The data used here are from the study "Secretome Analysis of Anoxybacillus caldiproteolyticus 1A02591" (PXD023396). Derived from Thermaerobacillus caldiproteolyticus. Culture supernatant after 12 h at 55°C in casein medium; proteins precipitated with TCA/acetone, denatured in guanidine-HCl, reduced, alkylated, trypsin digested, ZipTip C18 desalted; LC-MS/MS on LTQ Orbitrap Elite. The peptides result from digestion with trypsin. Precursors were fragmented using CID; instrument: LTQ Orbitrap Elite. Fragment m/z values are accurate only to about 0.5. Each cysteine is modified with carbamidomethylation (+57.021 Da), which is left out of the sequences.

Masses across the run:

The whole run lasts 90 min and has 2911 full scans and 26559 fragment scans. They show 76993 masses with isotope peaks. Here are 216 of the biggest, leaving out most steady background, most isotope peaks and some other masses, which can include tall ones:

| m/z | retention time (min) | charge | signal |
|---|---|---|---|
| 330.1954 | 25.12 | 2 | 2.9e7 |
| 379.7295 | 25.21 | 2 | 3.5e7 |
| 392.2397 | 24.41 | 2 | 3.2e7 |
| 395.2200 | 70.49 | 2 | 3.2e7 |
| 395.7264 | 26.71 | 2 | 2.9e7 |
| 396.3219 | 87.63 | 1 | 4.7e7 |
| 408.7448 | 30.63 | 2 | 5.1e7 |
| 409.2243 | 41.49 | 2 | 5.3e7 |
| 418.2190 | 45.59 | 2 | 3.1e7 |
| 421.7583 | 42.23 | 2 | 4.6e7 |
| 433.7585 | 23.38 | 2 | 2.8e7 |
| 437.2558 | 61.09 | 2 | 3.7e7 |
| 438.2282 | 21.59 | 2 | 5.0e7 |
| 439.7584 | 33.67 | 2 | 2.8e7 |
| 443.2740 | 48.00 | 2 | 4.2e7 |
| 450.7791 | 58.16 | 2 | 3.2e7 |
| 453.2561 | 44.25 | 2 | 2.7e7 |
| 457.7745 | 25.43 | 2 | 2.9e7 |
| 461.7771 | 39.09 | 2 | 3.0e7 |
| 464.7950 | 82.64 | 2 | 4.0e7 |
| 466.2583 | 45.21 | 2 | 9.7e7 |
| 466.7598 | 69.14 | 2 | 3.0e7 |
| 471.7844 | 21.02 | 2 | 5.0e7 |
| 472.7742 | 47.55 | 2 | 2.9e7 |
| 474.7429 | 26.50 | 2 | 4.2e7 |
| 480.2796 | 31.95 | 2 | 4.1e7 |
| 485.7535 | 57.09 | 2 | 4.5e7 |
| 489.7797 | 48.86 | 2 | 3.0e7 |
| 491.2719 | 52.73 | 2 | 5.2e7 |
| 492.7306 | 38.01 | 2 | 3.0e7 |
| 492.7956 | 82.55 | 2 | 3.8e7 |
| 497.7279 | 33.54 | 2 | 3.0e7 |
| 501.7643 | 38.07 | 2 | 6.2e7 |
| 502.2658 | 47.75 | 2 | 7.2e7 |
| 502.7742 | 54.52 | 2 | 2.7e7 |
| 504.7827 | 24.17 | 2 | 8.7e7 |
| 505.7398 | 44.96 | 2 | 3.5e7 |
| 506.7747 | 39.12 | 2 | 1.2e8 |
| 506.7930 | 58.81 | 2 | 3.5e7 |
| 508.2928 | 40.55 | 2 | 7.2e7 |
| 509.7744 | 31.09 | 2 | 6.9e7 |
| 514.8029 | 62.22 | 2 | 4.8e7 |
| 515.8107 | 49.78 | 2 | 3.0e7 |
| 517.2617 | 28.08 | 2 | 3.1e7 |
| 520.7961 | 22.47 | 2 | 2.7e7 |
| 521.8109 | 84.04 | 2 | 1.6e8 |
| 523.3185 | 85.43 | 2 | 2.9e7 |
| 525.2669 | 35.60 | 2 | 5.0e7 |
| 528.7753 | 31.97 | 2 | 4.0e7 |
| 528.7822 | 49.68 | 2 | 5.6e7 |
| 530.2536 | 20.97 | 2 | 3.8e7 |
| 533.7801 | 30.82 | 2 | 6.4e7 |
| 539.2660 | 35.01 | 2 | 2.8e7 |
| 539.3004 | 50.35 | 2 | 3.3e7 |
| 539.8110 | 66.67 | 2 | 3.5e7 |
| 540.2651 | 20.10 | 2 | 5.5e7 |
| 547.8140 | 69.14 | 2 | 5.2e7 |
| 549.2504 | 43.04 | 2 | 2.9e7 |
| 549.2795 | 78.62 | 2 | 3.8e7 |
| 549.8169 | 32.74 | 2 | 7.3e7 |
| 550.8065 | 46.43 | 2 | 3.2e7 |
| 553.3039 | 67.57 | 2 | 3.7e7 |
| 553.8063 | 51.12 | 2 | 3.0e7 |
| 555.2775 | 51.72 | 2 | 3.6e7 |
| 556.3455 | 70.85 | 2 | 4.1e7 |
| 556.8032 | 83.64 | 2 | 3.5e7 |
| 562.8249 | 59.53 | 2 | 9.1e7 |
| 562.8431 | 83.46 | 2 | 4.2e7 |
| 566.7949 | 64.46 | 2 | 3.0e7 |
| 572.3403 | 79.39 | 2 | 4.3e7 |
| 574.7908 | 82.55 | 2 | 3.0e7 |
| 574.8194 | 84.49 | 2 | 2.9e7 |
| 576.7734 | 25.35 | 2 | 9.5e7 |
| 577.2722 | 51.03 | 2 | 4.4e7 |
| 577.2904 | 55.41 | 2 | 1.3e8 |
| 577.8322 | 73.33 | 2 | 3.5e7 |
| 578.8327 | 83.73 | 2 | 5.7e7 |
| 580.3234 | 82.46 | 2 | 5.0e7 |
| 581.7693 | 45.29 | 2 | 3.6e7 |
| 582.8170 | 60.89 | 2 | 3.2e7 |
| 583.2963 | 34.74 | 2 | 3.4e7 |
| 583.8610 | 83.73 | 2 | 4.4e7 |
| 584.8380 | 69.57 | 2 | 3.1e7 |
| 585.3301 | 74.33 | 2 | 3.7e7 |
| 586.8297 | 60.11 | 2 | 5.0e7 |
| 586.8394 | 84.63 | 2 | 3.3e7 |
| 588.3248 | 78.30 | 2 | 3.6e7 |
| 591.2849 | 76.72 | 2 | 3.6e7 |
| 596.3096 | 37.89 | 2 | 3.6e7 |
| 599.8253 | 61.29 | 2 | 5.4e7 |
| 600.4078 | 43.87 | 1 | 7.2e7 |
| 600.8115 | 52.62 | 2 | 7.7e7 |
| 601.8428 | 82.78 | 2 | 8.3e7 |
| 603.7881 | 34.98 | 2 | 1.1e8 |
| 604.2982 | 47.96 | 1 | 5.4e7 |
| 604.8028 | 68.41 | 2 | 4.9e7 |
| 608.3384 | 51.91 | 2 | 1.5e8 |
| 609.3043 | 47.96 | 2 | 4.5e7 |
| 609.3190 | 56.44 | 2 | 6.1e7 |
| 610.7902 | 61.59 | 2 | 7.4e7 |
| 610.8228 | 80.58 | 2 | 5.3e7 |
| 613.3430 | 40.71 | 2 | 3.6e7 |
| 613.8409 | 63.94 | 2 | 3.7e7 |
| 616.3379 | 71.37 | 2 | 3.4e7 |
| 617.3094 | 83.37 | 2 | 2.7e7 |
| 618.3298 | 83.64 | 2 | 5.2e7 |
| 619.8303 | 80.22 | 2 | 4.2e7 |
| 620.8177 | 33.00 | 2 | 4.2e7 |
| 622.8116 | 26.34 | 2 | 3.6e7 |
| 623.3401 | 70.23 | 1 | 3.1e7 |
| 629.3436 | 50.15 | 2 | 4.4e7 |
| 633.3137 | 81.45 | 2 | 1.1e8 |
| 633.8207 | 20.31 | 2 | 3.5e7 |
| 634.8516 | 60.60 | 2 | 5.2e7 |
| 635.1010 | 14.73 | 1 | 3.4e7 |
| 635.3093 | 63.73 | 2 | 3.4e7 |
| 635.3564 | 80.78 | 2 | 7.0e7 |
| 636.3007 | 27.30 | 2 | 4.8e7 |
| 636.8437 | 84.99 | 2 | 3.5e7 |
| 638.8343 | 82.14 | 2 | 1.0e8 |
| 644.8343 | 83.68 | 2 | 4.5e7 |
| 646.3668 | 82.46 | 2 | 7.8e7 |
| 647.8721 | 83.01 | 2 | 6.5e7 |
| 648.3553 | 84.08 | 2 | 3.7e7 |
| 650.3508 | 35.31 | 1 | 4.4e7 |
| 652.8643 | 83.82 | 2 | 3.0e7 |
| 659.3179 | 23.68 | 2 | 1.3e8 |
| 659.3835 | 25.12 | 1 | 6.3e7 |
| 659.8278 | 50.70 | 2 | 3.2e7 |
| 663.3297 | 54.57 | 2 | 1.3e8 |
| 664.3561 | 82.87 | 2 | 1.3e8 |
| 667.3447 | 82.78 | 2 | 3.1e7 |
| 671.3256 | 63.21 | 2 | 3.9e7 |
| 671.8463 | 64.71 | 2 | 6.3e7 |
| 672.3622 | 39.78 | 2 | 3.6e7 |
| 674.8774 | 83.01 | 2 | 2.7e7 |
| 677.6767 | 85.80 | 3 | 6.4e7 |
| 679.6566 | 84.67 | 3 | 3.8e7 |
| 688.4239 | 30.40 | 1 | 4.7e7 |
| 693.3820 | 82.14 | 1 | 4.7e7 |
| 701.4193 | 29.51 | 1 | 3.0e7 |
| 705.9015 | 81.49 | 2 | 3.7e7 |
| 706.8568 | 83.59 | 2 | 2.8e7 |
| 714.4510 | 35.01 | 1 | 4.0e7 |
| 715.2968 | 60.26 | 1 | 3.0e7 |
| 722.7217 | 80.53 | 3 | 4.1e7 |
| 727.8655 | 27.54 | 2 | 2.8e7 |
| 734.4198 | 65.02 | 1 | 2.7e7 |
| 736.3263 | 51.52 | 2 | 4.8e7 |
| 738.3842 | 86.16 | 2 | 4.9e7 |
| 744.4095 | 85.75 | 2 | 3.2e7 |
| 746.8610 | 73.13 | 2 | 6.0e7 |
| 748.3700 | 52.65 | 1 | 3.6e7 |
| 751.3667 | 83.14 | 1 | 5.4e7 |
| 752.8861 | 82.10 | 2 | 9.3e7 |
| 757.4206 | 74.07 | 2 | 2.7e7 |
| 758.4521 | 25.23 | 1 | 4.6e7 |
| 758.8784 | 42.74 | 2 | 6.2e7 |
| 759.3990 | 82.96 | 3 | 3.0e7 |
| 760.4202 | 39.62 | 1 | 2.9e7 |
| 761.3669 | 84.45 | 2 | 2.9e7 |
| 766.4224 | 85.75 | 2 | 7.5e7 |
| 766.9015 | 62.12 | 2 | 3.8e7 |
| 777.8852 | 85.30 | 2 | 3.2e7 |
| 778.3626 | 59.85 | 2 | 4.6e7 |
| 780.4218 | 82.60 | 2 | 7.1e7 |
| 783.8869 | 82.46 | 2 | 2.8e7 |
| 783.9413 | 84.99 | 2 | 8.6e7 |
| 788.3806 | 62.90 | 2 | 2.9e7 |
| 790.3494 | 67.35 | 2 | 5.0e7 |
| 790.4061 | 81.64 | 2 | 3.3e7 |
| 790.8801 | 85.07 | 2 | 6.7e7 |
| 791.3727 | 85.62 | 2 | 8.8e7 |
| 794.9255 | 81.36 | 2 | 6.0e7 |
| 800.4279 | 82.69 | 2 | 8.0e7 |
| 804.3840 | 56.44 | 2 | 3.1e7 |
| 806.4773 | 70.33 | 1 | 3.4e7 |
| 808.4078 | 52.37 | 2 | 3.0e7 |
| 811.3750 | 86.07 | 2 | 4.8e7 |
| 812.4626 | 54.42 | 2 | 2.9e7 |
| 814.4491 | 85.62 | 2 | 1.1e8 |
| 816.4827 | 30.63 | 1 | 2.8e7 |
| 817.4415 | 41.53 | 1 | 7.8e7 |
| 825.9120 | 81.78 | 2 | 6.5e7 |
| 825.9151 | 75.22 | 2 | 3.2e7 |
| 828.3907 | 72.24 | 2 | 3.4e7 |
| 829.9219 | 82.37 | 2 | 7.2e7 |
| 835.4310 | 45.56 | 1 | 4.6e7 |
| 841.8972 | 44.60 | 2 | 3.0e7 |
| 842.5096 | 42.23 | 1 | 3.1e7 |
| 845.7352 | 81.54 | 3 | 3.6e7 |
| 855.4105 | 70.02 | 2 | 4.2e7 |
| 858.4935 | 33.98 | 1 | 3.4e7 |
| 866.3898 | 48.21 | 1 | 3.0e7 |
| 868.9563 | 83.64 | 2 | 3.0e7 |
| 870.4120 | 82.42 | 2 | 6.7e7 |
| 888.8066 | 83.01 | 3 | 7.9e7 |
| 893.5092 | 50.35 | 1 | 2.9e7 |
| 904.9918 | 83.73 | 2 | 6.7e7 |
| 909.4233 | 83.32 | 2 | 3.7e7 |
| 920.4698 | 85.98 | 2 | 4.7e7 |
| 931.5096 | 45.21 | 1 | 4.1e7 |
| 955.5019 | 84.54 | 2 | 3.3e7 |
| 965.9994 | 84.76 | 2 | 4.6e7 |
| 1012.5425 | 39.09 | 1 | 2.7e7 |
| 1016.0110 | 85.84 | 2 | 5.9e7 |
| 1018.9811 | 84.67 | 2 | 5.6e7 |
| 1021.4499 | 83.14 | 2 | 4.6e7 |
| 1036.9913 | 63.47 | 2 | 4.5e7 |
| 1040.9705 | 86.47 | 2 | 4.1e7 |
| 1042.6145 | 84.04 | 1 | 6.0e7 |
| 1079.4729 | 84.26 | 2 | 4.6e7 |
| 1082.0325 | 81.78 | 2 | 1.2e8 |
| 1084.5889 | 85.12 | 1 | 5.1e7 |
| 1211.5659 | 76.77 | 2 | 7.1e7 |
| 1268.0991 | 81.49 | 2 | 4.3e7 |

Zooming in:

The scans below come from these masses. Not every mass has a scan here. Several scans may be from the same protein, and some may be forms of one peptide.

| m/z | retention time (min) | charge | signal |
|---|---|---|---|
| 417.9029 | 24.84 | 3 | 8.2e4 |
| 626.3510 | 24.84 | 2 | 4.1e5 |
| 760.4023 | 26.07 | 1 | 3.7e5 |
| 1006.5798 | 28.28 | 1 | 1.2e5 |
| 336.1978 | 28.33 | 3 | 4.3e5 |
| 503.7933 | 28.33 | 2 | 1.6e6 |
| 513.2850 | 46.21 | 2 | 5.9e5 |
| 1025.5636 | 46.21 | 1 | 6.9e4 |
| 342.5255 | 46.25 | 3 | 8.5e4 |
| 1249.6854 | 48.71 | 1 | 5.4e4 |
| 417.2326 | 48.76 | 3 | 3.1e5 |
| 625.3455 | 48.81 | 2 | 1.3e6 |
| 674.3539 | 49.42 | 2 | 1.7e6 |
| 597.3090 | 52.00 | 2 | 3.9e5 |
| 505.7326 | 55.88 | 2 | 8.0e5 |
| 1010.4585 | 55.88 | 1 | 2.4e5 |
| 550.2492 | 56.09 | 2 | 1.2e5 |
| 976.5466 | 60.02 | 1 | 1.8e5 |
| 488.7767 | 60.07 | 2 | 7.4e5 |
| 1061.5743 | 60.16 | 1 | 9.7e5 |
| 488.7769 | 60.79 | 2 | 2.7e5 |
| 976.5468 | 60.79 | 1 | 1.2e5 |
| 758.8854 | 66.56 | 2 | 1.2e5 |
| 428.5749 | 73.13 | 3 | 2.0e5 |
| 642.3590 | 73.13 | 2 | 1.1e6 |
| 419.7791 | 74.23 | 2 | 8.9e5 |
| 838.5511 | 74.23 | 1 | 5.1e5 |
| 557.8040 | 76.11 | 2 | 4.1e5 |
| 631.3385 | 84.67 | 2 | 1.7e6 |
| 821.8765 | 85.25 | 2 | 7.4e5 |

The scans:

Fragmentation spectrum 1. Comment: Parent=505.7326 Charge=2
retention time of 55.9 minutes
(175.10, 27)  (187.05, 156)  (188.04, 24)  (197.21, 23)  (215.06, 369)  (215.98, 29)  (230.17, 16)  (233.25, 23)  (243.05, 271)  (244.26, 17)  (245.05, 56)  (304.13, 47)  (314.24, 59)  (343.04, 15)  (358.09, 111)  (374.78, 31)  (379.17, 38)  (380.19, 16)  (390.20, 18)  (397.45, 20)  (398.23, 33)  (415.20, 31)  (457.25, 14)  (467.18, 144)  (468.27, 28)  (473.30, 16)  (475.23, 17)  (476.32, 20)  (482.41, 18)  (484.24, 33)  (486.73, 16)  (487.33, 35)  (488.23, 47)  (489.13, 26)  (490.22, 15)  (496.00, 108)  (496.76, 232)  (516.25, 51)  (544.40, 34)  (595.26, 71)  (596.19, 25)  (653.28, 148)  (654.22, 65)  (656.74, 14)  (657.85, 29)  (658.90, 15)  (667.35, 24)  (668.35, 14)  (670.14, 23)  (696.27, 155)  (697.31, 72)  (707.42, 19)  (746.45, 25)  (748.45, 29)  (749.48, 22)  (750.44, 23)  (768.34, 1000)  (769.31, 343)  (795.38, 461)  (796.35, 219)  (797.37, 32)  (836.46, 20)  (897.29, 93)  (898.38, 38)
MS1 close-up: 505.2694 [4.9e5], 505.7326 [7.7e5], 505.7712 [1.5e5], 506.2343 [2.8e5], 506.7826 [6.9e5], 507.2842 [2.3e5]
Peptide: LEDWYER
ID confidence: 99%
Source protein: Nonribosomal peptide synthetase DhbF (HNR31_002825, A0A7V9Z8P6, Thermaerobacillus caldiproteolyticus)
What each peak is: y1 = 175.10, y2 = 304.13, y3 = 467.18, y4 = 653.28, y5 = 768.34, y6 = 897.29, b2 = 243.05, b3 = 358.09, a2 = 215.06, a4 = 516.25, prec-H2O²⁺ = 496.76, y3 13C = 468.27, y4 13C = 654.22, y5 13C = 769.31, y6 13C = 898.38

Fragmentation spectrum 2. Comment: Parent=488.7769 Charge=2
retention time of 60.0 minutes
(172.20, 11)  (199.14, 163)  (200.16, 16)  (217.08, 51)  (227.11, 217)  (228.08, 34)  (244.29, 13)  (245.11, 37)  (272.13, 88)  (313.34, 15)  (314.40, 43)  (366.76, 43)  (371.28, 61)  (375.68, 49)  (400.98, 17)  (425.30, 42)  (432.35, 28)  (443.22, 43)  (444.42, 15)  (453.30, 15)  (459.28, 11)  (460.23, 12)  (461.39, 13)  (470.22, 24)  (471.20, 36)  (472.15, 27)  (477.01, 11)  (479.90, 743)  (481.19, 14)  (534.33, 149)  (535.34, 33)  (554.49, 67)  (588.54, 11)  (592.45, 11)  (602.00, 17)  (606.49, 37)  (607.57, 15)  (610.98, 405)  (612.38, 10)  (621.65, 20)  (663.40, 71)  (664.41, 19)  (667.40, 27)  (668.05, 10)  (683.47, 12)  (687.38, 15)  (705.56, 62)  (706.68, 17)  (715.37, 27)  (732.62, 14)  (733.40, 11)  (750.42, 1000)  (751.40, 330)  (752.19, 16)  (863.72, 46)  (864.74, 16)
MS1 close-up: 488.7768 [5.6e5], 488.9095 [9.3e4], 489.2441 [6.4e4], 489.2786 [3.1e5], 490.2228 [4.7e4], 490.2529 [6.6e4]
Peptide: ILSEYVPR
ID confidence: 99%
Source protein: Nonribosomal peptide synthetase DhbF (HNR31_002825, A0A7V9Z8P6, Thermaerobacillus caldiproteolyticus)
What each peak is: y2 = 272.13, y3 = 371.28, y4 = 534.33, y5 = 663.40, y6 = 750.42, y6²⁺ = 375.68, y7²⁺ = 432.35, b2 = 227.11, b3 = 314.40, b4 = 443.22, b5 = 606.49, b6 = 705.56, b4-H2O = 425.30, a2 = 199.14, prec-H2O²⁺ = 479.90, y4 13C = 535.34, b5 13C = 607.57, y5 13C = 664.41, b6 13C = 706.68, y6 13C = 751.40

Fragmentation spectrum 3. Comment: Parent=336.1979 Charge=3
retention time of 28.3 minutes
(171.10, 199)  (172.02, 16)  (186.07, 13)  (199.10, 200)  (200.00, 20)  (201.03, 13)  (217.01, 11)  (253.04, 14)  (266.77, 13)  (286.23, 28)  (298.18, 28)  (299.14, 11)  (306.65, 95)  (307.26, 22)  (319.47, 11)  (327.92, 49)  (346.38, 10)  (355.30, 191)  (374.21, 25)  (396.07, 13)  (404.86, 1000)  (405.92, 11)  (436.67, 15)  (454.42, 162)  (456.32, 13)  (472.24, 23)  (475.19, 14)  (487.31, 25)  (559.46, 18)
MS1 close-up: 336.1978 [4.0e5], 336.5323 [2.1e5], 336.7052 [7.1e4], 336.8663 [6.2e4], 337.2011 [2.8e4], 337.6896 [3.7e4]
Peptide: VVVPHNVSR
ID confidence: 99%
Source protein: Nonribosomal peptide synthetase DhbF (HNR31_002825, A0A7V9Z8P6, Thermaerobacillus caldiproteolyticus)
What each peak is: y5²⁺ = 306.65, y6²⁺ = 355.30, y7²⁺ = 404.86, y8²⁺ = 454.42, b2 = 199.10, b3 = 298.18, a2 = 171.10

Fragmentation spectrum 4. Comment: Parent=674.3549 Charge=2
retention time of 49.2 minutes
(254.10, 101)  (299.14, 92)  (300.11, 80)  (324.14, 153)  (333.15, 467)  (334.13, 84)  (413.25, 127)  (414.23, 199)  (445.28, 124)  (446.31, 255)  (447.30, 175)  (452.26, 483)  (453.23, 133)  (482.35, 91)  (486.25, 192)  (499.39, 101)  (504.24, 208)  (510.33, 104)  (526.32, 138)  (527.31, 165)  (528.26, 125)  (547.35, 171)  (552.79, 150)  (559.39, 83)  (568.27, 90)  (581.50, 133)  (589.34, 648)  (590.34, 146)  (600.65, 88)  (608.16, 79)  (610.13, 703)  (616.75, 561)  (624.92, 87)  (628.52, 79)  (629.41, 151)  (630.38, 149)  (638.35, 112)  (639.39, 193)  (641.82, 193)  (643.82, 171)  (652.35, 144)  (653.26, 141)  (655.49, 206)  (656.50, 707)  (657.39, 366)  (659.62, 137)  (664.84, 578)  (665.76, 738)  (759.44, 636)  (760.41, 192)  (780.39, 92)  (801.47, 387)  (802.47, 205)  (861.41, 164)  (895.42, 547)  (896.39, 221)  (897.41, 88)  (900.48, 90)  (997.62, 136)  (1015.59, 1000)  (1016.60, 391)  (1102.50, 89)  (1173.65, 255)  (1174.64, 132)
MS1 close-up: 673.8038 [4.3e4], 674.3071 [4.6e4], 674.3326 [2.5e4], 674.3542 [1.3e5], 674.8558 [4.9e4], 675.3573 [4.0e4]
Peptide: GYLGRPDLTAER
ID confidence: 50%
Source protein: Nonribosomal peptide synthetase DhbF (HNR31_002825, A0A7V9Z8P6, Thermaerobacillus caldiproteolyticus), if the peptide is right
What each peak is: y5 = 589.34, y7 = 801.47, b5 = 547.35, b7 = 759.44, b11 = 1173.65, prec-H2O²⁺ = 665.76, y5 13C = 590.34, b7 13C = 760.41, y7 13C = 802.47, b11 13C = 1174.64

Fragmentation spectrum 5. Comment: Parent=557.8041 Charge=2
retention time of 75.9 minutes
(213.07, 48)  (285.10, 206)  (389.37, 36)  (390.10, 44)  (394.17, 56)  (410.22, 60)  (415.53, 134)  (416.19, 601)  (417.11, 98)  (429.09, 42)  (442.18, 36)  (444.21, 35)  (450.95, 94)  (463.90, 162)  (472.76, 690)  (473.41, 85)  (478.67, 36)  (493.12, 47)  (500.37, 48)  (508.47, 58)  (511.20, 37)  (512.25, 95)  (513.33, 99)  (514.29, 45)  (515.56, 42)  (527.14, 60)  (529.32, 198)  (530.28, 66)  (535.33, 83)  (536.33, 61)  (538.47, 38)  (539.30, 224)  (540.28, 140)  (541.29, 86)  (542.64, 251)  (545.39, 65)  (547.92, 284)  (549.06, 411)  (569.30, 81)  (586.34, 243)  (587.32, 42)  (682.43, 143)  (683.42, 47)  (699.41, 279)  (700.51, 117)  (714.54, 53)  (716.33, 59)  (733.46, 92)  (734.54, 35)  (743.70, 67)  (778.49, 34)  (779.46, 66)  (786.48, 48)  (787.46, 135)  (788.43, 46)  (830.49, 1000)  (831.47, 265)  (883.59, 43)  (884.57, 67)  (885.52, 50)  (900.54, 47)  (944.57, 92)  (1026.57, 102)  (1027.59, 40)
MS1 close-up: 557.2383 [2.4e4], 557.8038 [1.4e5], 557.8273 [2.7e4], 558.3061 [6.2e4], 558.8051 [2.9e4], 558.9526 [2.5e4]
Peptide: VANPFGLPGSR
ID confidence: 99%
Source protein: Nonribosomal peptide synthetase DhbF (HNR31_002825, A0A7V9Z8P6, Thermaerobacillus caldiproteolyticus)
What each peak is: y4 = 416.19, y7 = 733.46, y8 = 830.49, y9 = 944.57, y9²⁺ = 472.76, y10²⁺ = 508.47, b3 = 285.10, b7 = 699.41, y7-NH3 = 716.33, y9-H2O²⁺ = 463.90, b5-NH3 = 512.25, b7-NH3 = 682.43, b8-H2O = 778.49, b8-NH3 = 779.46, y5 or b5 = 529.32, b6-NH3 or y6-NH3 = 569.30, y6 or b6 = 586.34, prec-H2O²⁺ = 549.06, y4 13C = 417.11, b7-NH3 13C = 683.42, b7 13C = 700.51, y7 13C = 734.54, y8 13C = 831.47

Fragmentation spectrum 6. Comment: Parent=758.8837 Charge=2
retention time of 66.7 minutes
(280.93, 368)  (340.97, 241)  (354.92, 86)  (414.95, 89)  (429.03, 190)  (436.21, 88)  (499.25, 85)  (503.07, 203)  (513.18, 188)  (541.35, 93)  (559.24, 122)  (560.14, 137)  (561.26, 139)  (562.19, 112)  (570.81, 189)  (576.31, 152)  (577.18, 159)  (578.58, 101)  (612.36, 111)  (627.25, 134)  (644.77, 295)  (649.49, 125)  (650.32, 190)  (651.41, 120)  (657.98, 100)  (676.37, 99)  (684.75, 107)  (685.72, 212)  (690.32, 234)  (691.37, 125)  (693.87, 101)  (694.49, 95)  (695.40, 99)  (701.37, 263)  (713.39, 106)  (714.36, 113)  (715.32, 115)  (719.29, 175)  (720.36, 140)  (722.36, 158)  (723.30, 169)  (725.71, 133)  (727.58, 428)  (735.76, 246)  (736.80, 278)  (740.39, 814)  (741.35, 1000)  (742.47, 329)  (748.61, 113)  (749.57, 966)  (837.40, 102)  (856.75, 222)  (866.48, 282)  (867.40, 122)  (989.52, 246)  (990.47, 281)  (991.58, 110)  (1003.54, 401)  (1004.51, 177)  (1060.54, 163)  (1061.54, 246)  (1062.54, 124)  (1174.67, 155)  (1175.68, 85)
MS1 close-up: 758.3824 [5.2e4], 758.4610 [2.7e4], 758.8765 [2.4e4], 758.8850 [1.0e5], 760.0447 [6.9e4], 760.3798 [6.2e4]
Peptide: DLFHHTTVEAFAK selected as M+1
ID confidence: 99%
Source protein: Nonribosomal peptide synthetase DhbF (HNR31_002825, A0A7V9Z8P6, Thermaerobacillus caldiproteolyticus)
What each peak is: y4 = 436.21, y8 = 866.48, y9 = 1003.54, y10²⁺ = 570.81, b4 = 513.18, b5 = 650.32, prec-H2O²⁺ = 749.57, y8 13C = 867.40, y9 13C = 1004.51

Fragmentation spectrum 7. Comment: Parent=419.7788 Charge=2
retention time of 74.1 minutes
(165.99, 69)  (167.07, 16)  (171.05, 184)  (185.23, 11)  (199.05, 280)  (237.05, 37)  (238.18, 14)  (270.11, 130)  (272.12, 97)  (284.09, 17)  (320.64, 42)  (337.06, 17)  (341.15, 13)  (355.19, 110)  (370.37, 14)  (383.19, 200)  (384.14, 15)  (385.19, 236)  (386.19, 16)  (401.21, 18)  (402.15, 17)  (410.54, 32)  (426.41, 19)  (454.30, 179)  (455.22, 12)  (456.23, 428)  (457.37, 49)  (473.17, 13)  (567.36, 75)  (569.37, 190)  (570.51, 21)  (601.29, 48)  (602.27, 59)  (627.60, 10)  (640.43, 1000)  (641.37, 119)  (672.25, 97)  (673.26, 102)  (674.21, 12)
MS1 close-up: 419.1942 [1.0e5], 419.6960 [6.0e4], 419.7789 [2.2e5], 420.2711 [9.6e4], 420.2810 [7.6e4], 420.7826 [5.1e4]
Peptide: VVALALPR
ID confidence: 99%
Source protein: Nonribosomal peptide synthetase DhbF (HNR31_002825, A0A7V9Z8P6, Thermaerobacillus caldiproteolyticus)
What each peak is: y2 = 272.12, y3 = 385.19, y4 = 456.23, y5 = 569.37, y6 = 640.43, y6²⁺ = 320.64, b2 = 199.05, b3 = 270.11, b4 = 383.19, b5 = 454.30, b6 = 567.36, a2 = 171.05, a4 = 355.19, b4 13C = 384.14, y3 13C = 386.19, b5 13C = 455.22, y4 13C = 457.37, y5 13C = 570.51, y6 13C = 641.37

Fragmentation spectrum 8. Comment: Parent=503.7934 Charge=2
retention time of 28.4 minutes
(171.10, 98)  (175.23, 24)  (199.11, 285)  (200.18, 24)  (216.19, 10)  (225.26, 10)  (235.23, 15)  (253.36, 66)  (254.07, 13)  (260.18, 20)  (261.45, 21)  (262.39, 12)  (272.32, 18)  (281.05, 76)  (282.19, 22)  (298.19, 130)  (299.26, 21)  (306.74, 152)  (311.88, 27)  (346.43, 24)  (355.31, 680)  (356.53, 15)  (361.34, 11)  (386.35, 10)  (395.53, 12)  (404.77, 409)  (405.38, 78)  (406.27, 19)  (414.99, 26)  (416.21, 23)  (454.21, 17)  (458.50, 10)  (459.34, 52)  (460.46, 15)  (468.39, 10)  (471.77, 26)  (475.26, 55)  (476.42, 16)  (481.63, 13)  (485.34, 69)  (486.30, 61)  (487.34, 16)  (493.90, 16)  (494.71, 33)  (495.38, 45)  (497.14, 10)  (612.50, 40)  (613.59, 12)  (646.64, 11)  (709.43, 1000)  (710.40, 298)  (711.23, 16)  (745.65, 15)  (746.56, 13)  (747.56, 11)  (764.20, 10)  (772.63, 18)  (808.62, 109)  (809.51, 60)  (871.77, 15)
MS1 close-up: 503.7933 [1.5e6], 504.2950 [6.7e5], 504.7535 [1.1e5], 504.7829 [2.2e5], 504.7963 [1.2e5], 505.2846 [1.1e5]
Same neutral mass as scan 3, in a different charge state and at about the same time. The peaks in common include that scan's b2, b3, y5²⁺, y6²⁺ and y7²⁺.
Peptide: VVVPHNVSR
ID confidence: 99%
Source protein: Nonribosomal peptide synthetase DhbF (HNR31_002825, A0A7V9Z8P6, Thermaerobacillus caldiproteolyticus)
What each peak is: y1 = 175.23, y4 = 475.26, y5 = 612.50, y5²⁺ = 306.74, y6 = 709.43, y6²⁺ = 355.31, y7 = 808.62, y7²⁺ = 404.77, b2 = 199.11, b3 = 298.19, a2 = 171.10, y4 13C = 476.42, y5 13C = 613.59, y6 13C = 710.40, y7 13C = 809.51

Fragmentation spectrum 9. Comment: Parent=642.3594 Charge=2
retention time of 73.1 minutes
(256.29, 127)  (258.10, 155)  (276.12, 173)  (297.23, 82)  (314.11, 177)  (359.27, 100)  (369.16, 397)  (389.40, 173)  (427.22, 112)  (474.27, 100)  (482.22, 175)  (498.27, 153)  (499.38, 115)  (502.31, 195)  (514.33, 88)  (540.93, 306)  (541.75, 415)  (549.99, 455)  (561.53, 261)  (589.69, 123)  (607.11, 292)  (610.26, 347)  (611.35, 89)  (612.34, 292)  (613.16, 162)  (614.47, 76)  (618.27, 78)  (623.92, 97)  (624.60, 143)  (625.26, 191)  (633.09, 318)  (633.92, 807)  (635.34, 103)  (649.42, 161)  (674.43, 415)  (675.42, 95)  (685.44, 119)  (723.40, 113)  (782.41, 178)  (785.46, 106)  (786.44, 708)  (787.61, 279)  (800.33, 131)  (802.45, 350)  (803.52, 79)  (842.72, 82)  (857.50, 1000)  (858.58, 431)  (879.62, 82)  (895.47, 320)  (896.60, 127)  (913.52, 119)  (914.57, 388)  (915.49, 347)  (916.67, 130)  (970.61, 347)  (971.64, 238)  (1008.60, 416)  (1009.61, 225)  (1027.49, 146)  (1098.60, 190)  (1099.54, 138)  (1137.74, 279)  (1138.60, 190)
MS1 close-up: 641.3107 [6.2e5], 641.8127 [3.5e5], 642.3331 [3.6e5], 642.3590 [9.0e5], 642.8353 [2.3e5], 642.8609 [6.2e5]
Peptide: ANQLAHFLIEK
ID confidence: 99%
Source protein: Nonribosomal peptide synthetase DhbF (HNR31_002825, A0A7V9Z8P6, Thermaerobacillus caldiproteolyticus)
What each peak is: y2 = 276.12, y4 = 502.31, y5 = 649.42, y6 = 786.44, y7 = 857.50, y8 = 970.61, y9 = 1098.60, y9²⁺ = 549.99, y10²⁺ = 607.11, b3 = 314.11, b4 = 427.22, b5 = 498.27, b6 = 635.34, b7 = 782.41, b8 = 895.47, b9 = 1008.60, b10 = 1137.74, b6-NH3 = 618.27, prec-H2O²⁺ = 633.09, y6 13C = 787.61, y7 13C = 858.58, b8 13C = 896.60, y8 13C = 971.64, b9 13C = 1009.61, y9 13C = 1099.54, b10 13C = 1138.60

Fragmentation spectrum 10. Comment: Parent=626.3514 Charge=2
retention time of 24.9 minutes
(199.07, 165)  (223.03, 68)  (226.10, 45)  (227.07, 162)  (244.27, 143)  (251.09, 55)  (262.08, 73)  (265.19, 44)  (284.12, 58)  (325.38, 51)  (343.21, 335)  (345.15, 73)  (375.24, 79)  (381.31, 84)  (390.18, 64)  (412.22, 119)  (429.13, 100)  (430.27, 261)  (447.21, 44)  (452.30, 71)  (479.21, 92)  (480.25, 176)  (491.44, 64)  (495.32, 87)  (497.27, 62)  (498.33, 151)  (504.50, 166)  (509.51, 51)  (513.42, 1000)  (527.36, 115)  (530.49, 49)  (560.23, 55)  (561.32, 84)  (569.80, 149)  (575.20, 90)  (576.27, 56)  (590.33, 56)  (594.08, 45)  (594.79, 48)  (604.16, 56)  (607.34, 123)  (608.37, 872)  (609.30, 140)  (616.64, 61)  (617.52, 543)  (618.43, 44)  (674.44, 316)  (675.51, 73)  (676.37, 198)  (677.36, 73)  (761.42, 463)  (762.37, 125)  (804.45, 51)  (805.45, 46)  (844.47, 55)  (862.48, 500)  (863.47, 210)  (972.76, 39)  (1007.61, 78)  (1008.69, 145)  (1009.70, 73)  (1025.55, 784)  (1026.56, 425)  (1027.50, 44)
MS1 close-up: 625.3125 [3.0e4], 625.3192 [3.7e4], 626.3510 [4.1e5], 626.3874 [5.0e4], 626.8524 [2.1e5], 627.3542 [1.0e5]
Peptide: IIYTSGSTGKPK
ID confidence: 99%
Source protein: Nonribosomal peptide synthetase DhbF (HNR31_002825, A0A7V9Z8P6, Thermaerobacillus caldiproteolyticus)
What each peak is: y2 = 244.27, y4 = 429.13, y5 = 530.49, y7 = 674.44, y8 = 761.42, y8²⁺ = 381.31, y9 = 862.48, y10 = 1025.55, y10²⁺ = 513.42, y11²⁺ = 569.80, b3 = 390.18, b4 = 491.44, b10 = 1008.69, y2-H2O = 226.10, y4-NH3 = 412.22, y9-H2O = 844.47, y10-H2O = 1007.61, b5-H2O = 560.23, a2 = 199.07, a6 = 607.34, b2 or y2-NH3 = 227.07, y7 13C = 675.51, y8 13C = 762.37, y9 13C = 863.47, b10 13C = 1009.70, y10 13C = 1026.56

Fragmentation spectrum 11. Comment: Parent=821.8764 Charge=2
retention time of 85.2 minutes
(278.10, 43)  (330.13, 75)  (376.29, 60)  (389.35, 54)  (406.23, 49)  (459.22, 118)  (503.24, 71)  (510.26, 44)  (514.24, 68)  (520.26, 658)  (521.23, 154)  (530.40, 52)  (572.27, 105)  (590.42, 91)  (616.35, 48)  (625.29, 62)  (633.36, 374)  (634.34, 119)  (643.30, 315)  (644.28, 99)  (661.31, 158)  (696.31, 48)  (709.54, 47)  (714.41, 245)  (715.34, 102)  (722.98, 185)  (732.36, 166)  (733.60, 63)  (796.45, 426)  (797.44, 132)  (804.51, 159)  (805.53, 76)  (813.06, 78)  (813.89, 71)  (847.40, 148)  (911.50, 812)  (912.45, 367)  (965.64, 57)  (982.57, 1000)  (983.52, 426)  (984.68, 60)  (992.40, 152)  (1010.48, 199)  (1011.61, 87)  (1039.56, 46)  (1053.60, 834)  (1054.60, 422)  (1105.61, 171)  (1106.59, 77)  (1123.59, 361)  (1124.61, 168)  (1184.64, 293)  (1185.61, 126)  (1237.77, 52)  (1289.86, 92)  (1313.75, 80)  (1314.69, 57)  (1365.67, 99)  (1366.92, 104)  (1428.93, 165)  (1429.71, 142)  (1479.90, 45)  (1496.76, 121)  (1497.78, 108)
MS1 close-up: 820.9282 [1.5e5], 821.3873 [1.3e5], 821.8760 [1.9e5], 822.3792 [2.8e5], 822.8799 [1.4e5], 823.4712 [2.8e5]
Peptide: TLDEMAADYINQMK
ID confidence: 99%
Source protein: Nonribosomal peptide synthetase DhbF (HNR31_002825, A0A7V9Z8P6, Thermaerobacillus caldiproteolyticus)
What each peak is: y2 = 278.10, y3 = 406.23, y4 = 520.26, y5 = 633.36, y6 = 796.45, y7 = 911.50, y8 = 982.57, y9 = 1053.60, y10 = 1184.64, y11 = 1313.75, b3 = 330.13, b4 = 459.22, b5 = 590.42, b6 = 661.31, b7 = 732.36, b8 = 847.40, b9 = 1010.48, b10 = 1123.59, b11 = 1237.77, b12 = 1365.67, b13 = 1496.76, y3-NH3 = 389.35, y4-NH3 = 503.24, y5-NH3 = 616.35, y8-NH3 = 965.64, b5-H2O = 572.27, b6-H2O = 643.30, b7-H2O = 714.41, b9-H2O = 992.40, b10-H2O = 1105.61, prec-H2O²⁺ = 813.06, y4 13C = 521.23, y5 13C = 634.34, b6-H2O 13C = 644.28, b7-H2O 13C = 715.34, y6 13C = 797.44, y7 13C = 912.45, y8 13C = 983.52, b9 13C = 1011.61, y9 13C = 1054.60, b10-H2O 13C = 1106.59, b10 13C = 1124.61, y10 13C = 1185.61, y11 13C = 1314.69, b13 13C = 1497.78

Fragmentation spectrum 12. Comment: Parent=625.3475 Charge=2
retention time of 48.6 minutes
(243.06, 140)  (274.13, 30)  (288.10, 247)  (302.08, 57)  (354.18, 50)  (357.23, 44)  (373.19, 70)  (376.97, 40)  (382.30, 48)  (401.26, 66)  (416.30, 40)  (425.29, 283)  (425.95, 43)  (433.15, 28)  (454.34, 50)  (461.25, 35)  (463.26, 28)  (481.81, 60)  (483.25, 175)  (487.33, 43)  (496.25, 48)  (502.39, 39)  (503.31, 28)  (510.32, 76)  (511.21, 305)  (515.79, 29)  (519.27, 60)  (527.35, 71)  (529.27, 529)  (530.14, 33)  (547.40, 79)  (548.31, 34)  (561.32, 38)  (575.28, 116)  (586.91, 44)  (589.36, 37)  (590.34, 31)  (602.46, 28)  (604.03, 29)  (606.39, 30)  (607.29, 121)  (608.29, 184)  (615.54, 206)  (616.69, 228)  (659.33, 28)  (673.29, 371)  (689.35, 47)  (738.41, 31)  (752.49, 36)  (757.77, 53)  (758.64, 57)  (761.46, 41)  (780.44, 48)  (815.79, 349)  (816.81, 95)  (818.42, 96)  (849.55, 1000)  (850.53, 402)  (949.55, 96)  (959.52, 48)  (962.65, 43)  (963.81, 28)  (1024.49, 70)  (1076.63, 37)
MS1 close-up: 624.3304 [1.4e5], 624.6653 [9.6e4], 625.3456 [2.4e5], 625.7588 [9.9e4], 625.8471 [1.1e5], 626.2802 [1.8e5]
Peptide: GVMIPHQNVVR
ID confidence: 99%
Source protein: Nonribosomal peptide synthetase DhbF (HNR31_002825, A0A7V9Z8P6, Thermaerobacillus caldiproteolyticus)
What each peak is: y2 = 274.13, y4 = 487.33, y5 = 615.54, y6 = 752.49, y7 = 849.55, y7²⁺ = 425.29, y8 = 962.65, b3 = 288.10, b4 = 401.26, y9-NH3 = 1076.63, b9-NH3 = 959.52, a6 = 607.29, prec-H2O²⁺ = 616.69, y7 13C = 850.53, y8 13C = 963.81

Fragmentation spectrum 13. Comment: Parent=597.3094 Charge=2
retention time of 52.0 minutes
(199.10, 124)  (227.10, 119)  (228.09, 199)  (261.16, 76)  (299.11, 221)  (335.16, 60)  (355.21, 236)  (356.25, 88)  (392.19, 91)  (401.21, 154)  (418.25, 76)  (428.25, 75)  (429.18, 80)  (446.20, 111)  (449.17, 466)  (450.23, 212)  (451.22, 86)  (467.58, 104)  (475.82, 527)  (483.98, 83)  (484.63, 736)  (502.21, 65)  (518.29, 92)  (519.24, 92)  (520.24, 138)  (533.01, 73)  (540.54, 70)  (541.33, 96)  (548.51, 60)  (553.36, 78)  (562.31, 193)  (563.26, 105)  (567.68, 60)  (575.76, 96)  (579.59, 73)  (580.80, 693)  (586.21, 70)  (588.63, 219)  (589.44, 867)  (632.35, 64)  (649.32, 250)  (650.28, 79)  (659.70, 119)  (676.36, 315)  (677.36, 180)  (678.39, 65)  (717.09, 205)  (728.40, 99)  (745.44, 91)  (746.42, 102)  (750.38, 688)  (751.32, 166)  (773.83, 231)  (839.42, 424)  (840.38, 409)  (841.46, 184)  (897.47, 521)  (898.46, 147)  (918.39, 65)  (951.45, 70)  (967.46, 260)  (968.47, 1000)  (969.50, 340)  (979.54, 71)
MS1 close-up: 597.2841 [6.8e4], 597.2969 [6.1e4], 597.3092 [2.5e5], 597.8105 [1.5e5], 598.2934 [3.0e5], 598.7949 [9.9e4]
Peptide: IIQYNINCR
ID confidence: 99%
Source protein: Nonribosomal peptide synthetase DhbF (HNR31_002825, A0A7V9Z8P6, Thermaerobacillus caldiproteolyticus)
What each peak is: y2 = 335.16, y3 = 449.17, y4 = 562.31, y5 = 676.36, y6 = 839.42, y7 = 967.46, y7²⁺ = 484.63, b2 = 227.10, b3 = 355.21, b4 = 518.29, b5 = 632.35, b6 = 745.44, b6-NH3 = 728.40, y5 13C = 677.36

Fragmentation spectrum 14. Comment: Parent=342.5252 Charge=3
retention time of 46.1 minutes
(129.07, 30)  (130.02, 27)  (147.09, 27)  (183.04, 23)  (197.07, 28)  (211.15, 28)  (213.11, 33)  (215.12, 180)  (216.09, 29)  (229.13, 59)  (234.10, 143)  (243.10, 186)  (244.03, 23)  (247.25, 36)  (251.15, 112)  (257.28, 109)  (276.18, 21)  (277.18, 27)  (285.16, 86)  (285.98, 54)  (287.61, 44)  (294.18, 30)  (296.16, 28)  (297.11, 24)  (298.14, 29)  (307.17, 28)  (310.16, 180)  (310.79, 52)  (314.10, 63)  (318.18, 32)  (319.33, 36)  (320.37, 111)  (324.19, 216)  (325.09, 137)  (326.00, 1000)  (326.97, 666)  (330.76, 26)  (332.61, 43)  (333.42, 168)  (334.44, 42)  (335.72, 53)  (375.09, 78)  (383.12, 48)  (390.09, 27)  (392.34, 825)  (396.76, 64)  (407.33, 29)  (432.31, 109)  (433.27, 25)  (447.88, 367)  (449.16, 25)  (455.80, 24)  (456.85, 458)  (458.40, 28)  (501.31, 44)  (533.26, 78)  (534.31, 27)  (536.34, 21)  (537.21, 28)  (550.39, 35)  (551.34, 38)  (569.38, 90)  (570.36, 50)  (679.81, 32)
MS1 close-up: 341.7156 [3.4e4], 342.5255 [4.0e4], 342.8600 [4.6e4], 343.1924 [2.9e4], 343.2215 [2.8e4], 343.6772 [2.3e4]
Peptide: LELHGLESK
ID confidence: 99%
Source protein: Nonribosomal peptide synthetase DhbF (HNR31_002825, A0A7V9Z8P6, Thermaerobacillus caldiproteolyticus)
What each peak is: y1 = 147.09, y2 = 234.10, y5 = 533.26, y7²⁺ = 392.34, y8²⁺ = 456.85, b2 = 243.10, b5 = 550.39, y8-H2O²⁺ = 447.88, a2 = 215.12, y5 13C = 534.31

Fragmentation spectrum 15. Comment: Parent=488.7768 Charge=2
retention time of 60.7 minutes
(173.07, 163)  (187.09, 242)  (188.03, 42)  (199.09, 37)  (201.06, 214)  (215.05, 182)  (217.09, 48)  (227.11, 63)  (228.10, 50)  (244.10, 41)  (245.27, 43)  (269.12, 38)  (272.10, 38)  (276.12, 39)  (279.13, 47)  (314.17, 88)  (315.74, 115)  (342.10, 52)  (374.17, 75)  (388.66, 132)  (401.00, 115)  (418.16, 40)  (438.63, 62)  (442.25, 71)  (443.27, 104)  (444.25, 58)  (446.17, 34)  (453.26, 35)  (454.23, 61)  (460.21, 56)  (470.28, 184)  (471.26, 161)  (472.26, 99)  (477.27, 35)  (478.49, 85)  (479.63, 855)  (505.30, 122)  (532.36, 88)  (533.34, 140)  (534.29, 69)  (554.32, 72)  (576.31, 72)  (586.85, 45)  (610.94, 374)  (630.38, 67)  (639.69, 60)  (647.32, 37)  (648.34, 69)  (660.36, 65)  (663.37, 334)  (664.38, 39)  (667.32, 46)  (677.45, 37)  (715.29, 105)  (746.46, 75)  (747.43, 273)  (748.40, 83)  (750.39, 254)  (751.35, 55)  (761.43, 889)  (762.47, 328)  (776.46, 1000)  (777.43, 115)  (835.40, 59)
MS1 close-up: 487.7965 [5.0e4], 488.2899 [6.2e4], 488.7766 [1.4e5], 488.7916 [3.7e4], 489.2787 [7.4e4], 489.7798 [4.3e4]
The same precursor as scan 2. The peaks in common include scan 2's b2, b3, b4, y2, y5 and y6.
Peptide: ILSEYVPR
ID confidence: 85%
Source protein: Nonribosomal peptide synthetase DhbF (HNR31_002825, A0A7V9Z8P6, Thermaerobacillus caldiproteolyticus)
What each peak is: y2 = 272.10, y5 = 663.37, y6 = 750.39, b2 = 227.11, b3 = 314.17, b4 = 443.27, a2 = 199.09, prec-H2O²⁺ = 479.63, y5 13C = 664.38, y6 13C = 751.35

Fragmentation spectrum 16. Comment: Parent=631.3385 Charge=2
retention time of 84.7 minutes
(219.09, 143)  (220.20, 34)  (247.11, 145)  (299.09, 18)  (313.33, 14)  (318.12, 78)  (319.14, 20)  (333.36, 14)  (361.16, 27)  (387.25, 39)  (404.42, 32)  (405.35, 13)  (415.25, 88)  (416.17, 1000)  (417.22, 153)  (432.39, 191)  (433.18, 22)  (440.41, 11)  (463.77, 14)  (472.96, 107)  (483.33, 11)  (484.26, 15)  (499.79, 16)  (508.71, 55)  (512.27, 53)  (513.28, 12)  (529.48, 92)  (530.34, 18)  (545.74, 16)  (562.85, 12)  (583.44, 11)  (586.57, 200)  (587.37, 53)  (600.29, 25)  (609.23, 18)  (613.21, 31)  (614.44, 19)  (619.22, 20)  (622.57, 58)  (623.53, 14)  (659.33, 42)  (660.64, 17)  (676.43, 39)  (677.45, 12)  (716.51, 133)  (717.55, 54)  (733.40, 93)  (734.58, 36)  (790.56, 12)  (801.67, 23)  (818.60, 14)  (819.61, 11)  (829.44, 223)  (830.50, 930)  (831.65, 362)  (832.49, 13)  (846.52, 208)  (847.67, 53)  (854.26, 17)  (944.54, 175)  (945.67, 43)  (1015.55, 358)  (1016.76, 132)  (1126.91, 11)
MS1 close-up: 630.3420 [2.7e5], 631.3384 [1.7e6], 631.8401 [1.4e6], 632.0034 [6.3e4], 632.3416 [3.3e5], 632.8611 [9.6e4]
Against scan 5, this peptide measures about 147.07 Da heavier. The peaks in common include scan 5's y4, y8, y9 and y9²⁺. Shifted by that mass: scan 5's b3 to 432.39 (b4 here), b7 to 846.52 (b8 here).
Peptide: FVANPFGLPGSR
ID confidence: 99%
Source protein: Nonribosomal peptide synthetase DhbF (HNR31_002825, A0A7V9Z8P6, Thermaerobacillus caldiproteolyticus)
What each peak is: y4 = 416.17, y6 = 586.57, y8 = 830.50, y9 = 944.54, y9²⁺ = 472.96, y10 = 1015.55, b2 = 247.11, b3 = 318.12, b4 = 432.39, b6 = 676.43, b8 = 846.52, b4-NH3 = 415.25, b6-NH3 = 659.33, b8-NH3 = 829.44, a2 = 219.09, a4 = 404.42, y5 or b5 = 529.48, y7-NH3 or b7-NH3 = 716.51, y7 or b7 = 733.40, prec-H2O²⁺ = 622.57, y4 13C = 417.22, y6 13C = 587.37, b6 13C = 677.45, y8 13C = 831.65, b8 13C = 847.67, y9 13C = 945.67

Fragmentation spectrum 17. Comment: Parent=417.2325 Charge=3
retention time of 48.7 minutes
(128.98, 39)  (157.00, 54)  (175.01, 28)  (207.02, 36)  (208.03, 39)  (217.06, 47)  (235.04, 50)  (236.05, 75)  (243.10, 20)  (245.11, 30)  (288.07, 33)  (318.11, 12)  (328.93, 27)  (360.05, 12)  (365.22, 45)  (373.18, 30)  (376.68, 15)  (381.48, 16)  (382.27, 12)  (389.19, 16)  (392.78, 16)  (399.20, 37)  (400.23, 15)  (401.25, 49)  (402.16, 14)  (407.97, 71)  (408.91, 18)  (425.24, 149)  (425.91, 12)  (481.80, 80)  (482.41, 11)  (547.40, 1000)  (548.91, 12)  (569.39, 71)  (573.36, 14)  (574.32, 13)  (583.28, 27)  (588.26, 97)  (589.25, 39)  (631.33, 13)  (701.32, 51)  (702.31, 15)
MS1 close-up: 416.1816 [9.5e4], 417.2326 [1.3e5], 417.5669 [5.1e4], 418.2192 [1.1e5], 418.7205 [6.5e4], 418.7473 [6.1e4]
Same neutral mass as scan 12, in a different charge state and at about the same time. Shared peaks include that scan's b3, b4 and y7²⁺.
Peptide: GVMIPHQNVVR
ID confidence: 99%
Source protein: Nonribosomal peptide synthetase DhbF (HNR31_002825, A0A7V9Z8P6, Thermaerobacillus caldiproteolyticus)
What each peak is: y1 = 175.01, y7²⁺ = 425.24, y8²⁺ = 481.80, y9²⁺ = 547.40, b3 = 288.07, b4 = 401.25, a2 = 128.98, y10-NH3²⁺ or y10-H2O²⁺ = 588.26, b4 13C = 402.16

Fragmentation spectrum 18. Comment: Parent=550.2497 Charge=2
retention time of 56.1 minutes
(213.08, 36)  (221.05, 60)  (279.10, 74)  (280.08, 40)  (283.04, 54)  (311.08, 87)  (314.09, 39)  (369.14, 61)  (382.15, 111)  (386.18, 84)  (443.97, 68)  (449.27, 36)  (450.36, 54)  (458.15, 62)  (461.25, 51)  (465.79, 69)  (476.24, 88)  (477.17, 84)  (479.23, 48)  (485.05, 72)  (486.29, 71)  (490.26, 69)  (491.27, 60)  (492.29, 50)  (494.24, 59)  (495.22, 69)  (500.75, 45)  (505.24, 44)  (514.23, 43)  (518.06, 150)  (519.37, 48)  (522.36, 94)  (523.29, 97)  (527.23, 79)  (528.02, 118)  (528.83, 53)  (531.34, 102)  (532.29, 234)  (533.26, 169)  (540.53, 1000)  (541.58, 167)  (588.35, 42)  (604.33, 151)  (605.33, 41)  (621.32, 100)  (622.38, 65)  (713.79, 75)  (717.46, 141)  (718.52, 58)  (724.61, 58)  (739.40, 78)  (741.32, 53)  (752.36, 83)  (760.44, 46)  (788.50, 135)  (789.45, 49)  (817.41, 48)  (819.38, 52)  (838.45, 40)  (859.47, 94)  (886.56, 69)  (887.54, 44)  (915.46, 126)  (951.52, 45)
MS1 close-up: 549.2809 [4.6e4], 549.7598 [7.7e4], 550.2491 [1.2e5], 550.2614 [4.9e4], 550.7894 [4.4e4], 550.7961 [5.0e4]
Peptide: IAYMMEDAR
ID confidence: 75%
Source protein: Nonribosomal peptide synthetase DhbF (HNR31_002825, A0A7V9Z8P6, Thermaerobacillus caldiproteolyticus), if the peptide is right
What each peak is: y4 = 490.26, y5 = 621.32, y5²⁺ = 311.08, y6 = 752.36, y7 = 915.46, b4 = 479.23, b6 = 739.40, y5-NH3 = 604.33, b4-H2O = 461.25, y5-NH3 13C = 605.33

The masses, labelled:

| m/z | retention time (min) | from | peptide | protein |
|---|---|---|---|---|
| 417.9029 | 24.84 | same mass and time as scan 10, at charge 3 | IIYTSGSTGKPK | Nonribosomal peptide synthetase DhbF (A0A7V9Z8P6) |
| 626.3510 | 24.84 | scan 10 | IIYTSGSTGKPK | Nonribosomal peptide synthetase DhbF (A0A7V9Z8P6) |
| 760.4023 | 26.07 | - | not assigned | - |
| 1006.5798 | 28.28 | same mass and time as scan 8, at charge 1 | VVVPHNVSR | Nonribosomal peptide synthetase DhbF (A0A7V9Z8P6) |
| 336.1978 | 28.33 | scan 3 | VVVPHNVSR | Nonribosomal peptide synthetase DhbF (A0A7V9Z8P6) |
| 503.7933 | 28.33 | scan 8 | VVVPHNVSR | Nonribosomal peptide synthetase DhbF (A0A7V9Z8P6) |
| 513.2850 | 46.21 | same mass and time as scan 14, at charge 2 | LELHGLESK | Nonribosomal peptide synthetase DhbF (A0A7V9Z8P6) |
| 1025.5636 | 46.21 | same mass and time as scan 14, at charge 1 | LELHGLESK | Nonribosomal peptide synthetase DhbF (A0A7V9Z8P6) |
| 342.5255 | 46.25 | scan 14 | LELHGLESK | Nonribosomal peptide synthetase DhbF (A0A7V9Z8P6) |
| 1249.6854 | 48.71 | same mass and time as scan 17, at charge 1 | GVMIPHQNVVR | Nonribosomal peptide synthetase DhbF (A0A7V9Z8P6) |
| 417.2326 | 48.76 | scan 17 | GVMIPHQNVVR | Nonribosomal peptide synthetase DhbF (A0A7V9Z8P6) |
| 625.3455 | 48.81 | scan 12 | GVMIPHQNVVR | Nonribosomal peptide synthetase DhbF (A0A7V9Z8P6) |
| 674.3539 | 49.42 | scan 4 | GYLGRPDLTAER (only a guess) | Nonribosomal peptide synthetase DhbF (A0A7V9Z8P6), if the peptide is right |
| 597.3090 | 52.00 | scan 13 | IIQYNINCR | Nonribosomal peptide synthetase DhbF (A0A7V9Z8P6) |
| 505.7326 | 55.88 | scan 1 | LEDWYER | Nonribosomal peptide synthetase DhbF (A0A7V9Z8P6) |
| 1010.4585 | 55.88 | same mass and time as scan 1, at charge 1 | LEDWYER | Nonribosomal peptide synthetase DhbF (A0A7V9Z8P6) |
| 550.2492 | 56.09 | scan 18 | IAYMMEDAR (uncertain) | Nonribosomal peptide synthetase DhbF (A0A7V9Z8P6), if the peptide is right |
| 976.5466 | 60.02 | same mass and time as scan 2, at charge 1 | ILSEYVPR | Nonribosomal peptide synthetase DhbF (A0A7V9Z8P6) |
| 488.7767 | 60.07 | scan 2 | ILSEYVPR | Nonribosomal peptide synthetase DhbF (A0A7V9Z8P6) |
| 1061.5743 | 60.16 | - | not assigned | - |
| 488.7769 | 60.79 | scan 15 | ILSEYVPR | Nonribosomal peptide synthetase DhbF (A0A7V9Z8P6) |
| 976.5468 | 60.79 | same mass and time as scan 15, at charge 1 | ILSEYVPR | Nonribosomal peptide synthetase DhbF (A0A7V9Z8P6) |
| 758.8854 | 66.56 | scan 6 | DLFHHTTVEAFAK selected as M+1 | Nonribosomal peptide synthetase DhbF (A0A7V9Z8P6) |
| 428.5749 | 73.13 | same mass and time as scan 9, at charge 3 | ANQLAHFLIEK | Nonribosomal peptide synthetase DhbF (A0A7V9Z8P6) |
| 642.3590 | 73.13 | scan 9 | ANQLAHFLIEK | Nonribosomal peptide synthetase DhbF (A0A7V9Z8P6) |
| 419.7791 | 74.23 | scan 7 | VVALALPR | Nonribosomal peptide synthetase DhbF (A0A7V9Z8P6) |
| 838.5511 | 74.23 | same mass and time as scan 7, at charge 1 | VVALALPR | Nonribosomal peptide synthetase DhbF (A0A7V9Z8P6) |
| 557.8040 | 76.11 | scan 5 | VANPFGLPGSR | Nonribosomal peptide synthetase DhbF (A0A7V9Z8P6) |
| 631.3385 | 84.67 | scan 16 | FVANPFGLPGSR | Nonribosomal peptide synthetase DhbF (A0A7V9Z8P6) |
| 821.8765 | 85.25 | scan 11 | TLDEMAADYINQMK | Nonribosomal peptide synthetase DhbF (A0A7V9Z8P6) |

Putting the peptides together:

- Scans 1, 2, 3, 5, 6, 7, 8, 9, 10, 11, 12, 13, 14, 15, 16 and 17: 13 peptides of Nonribosomal peptide synthetase DhbF (HNR31_002825, A0A7V9Z8P6, Thermaerobacillus caldiproteolyticus). These scans cover residues 1415-1423, 1462-1474, 1554-1564, 1571-1578, 1675-1697, 1740-1748, 1806-1812, 1900-1911, 2180-2193, 2309-2316 and 2350-2358 of its 2395 residues. Scans 4 and 18 may belong here too.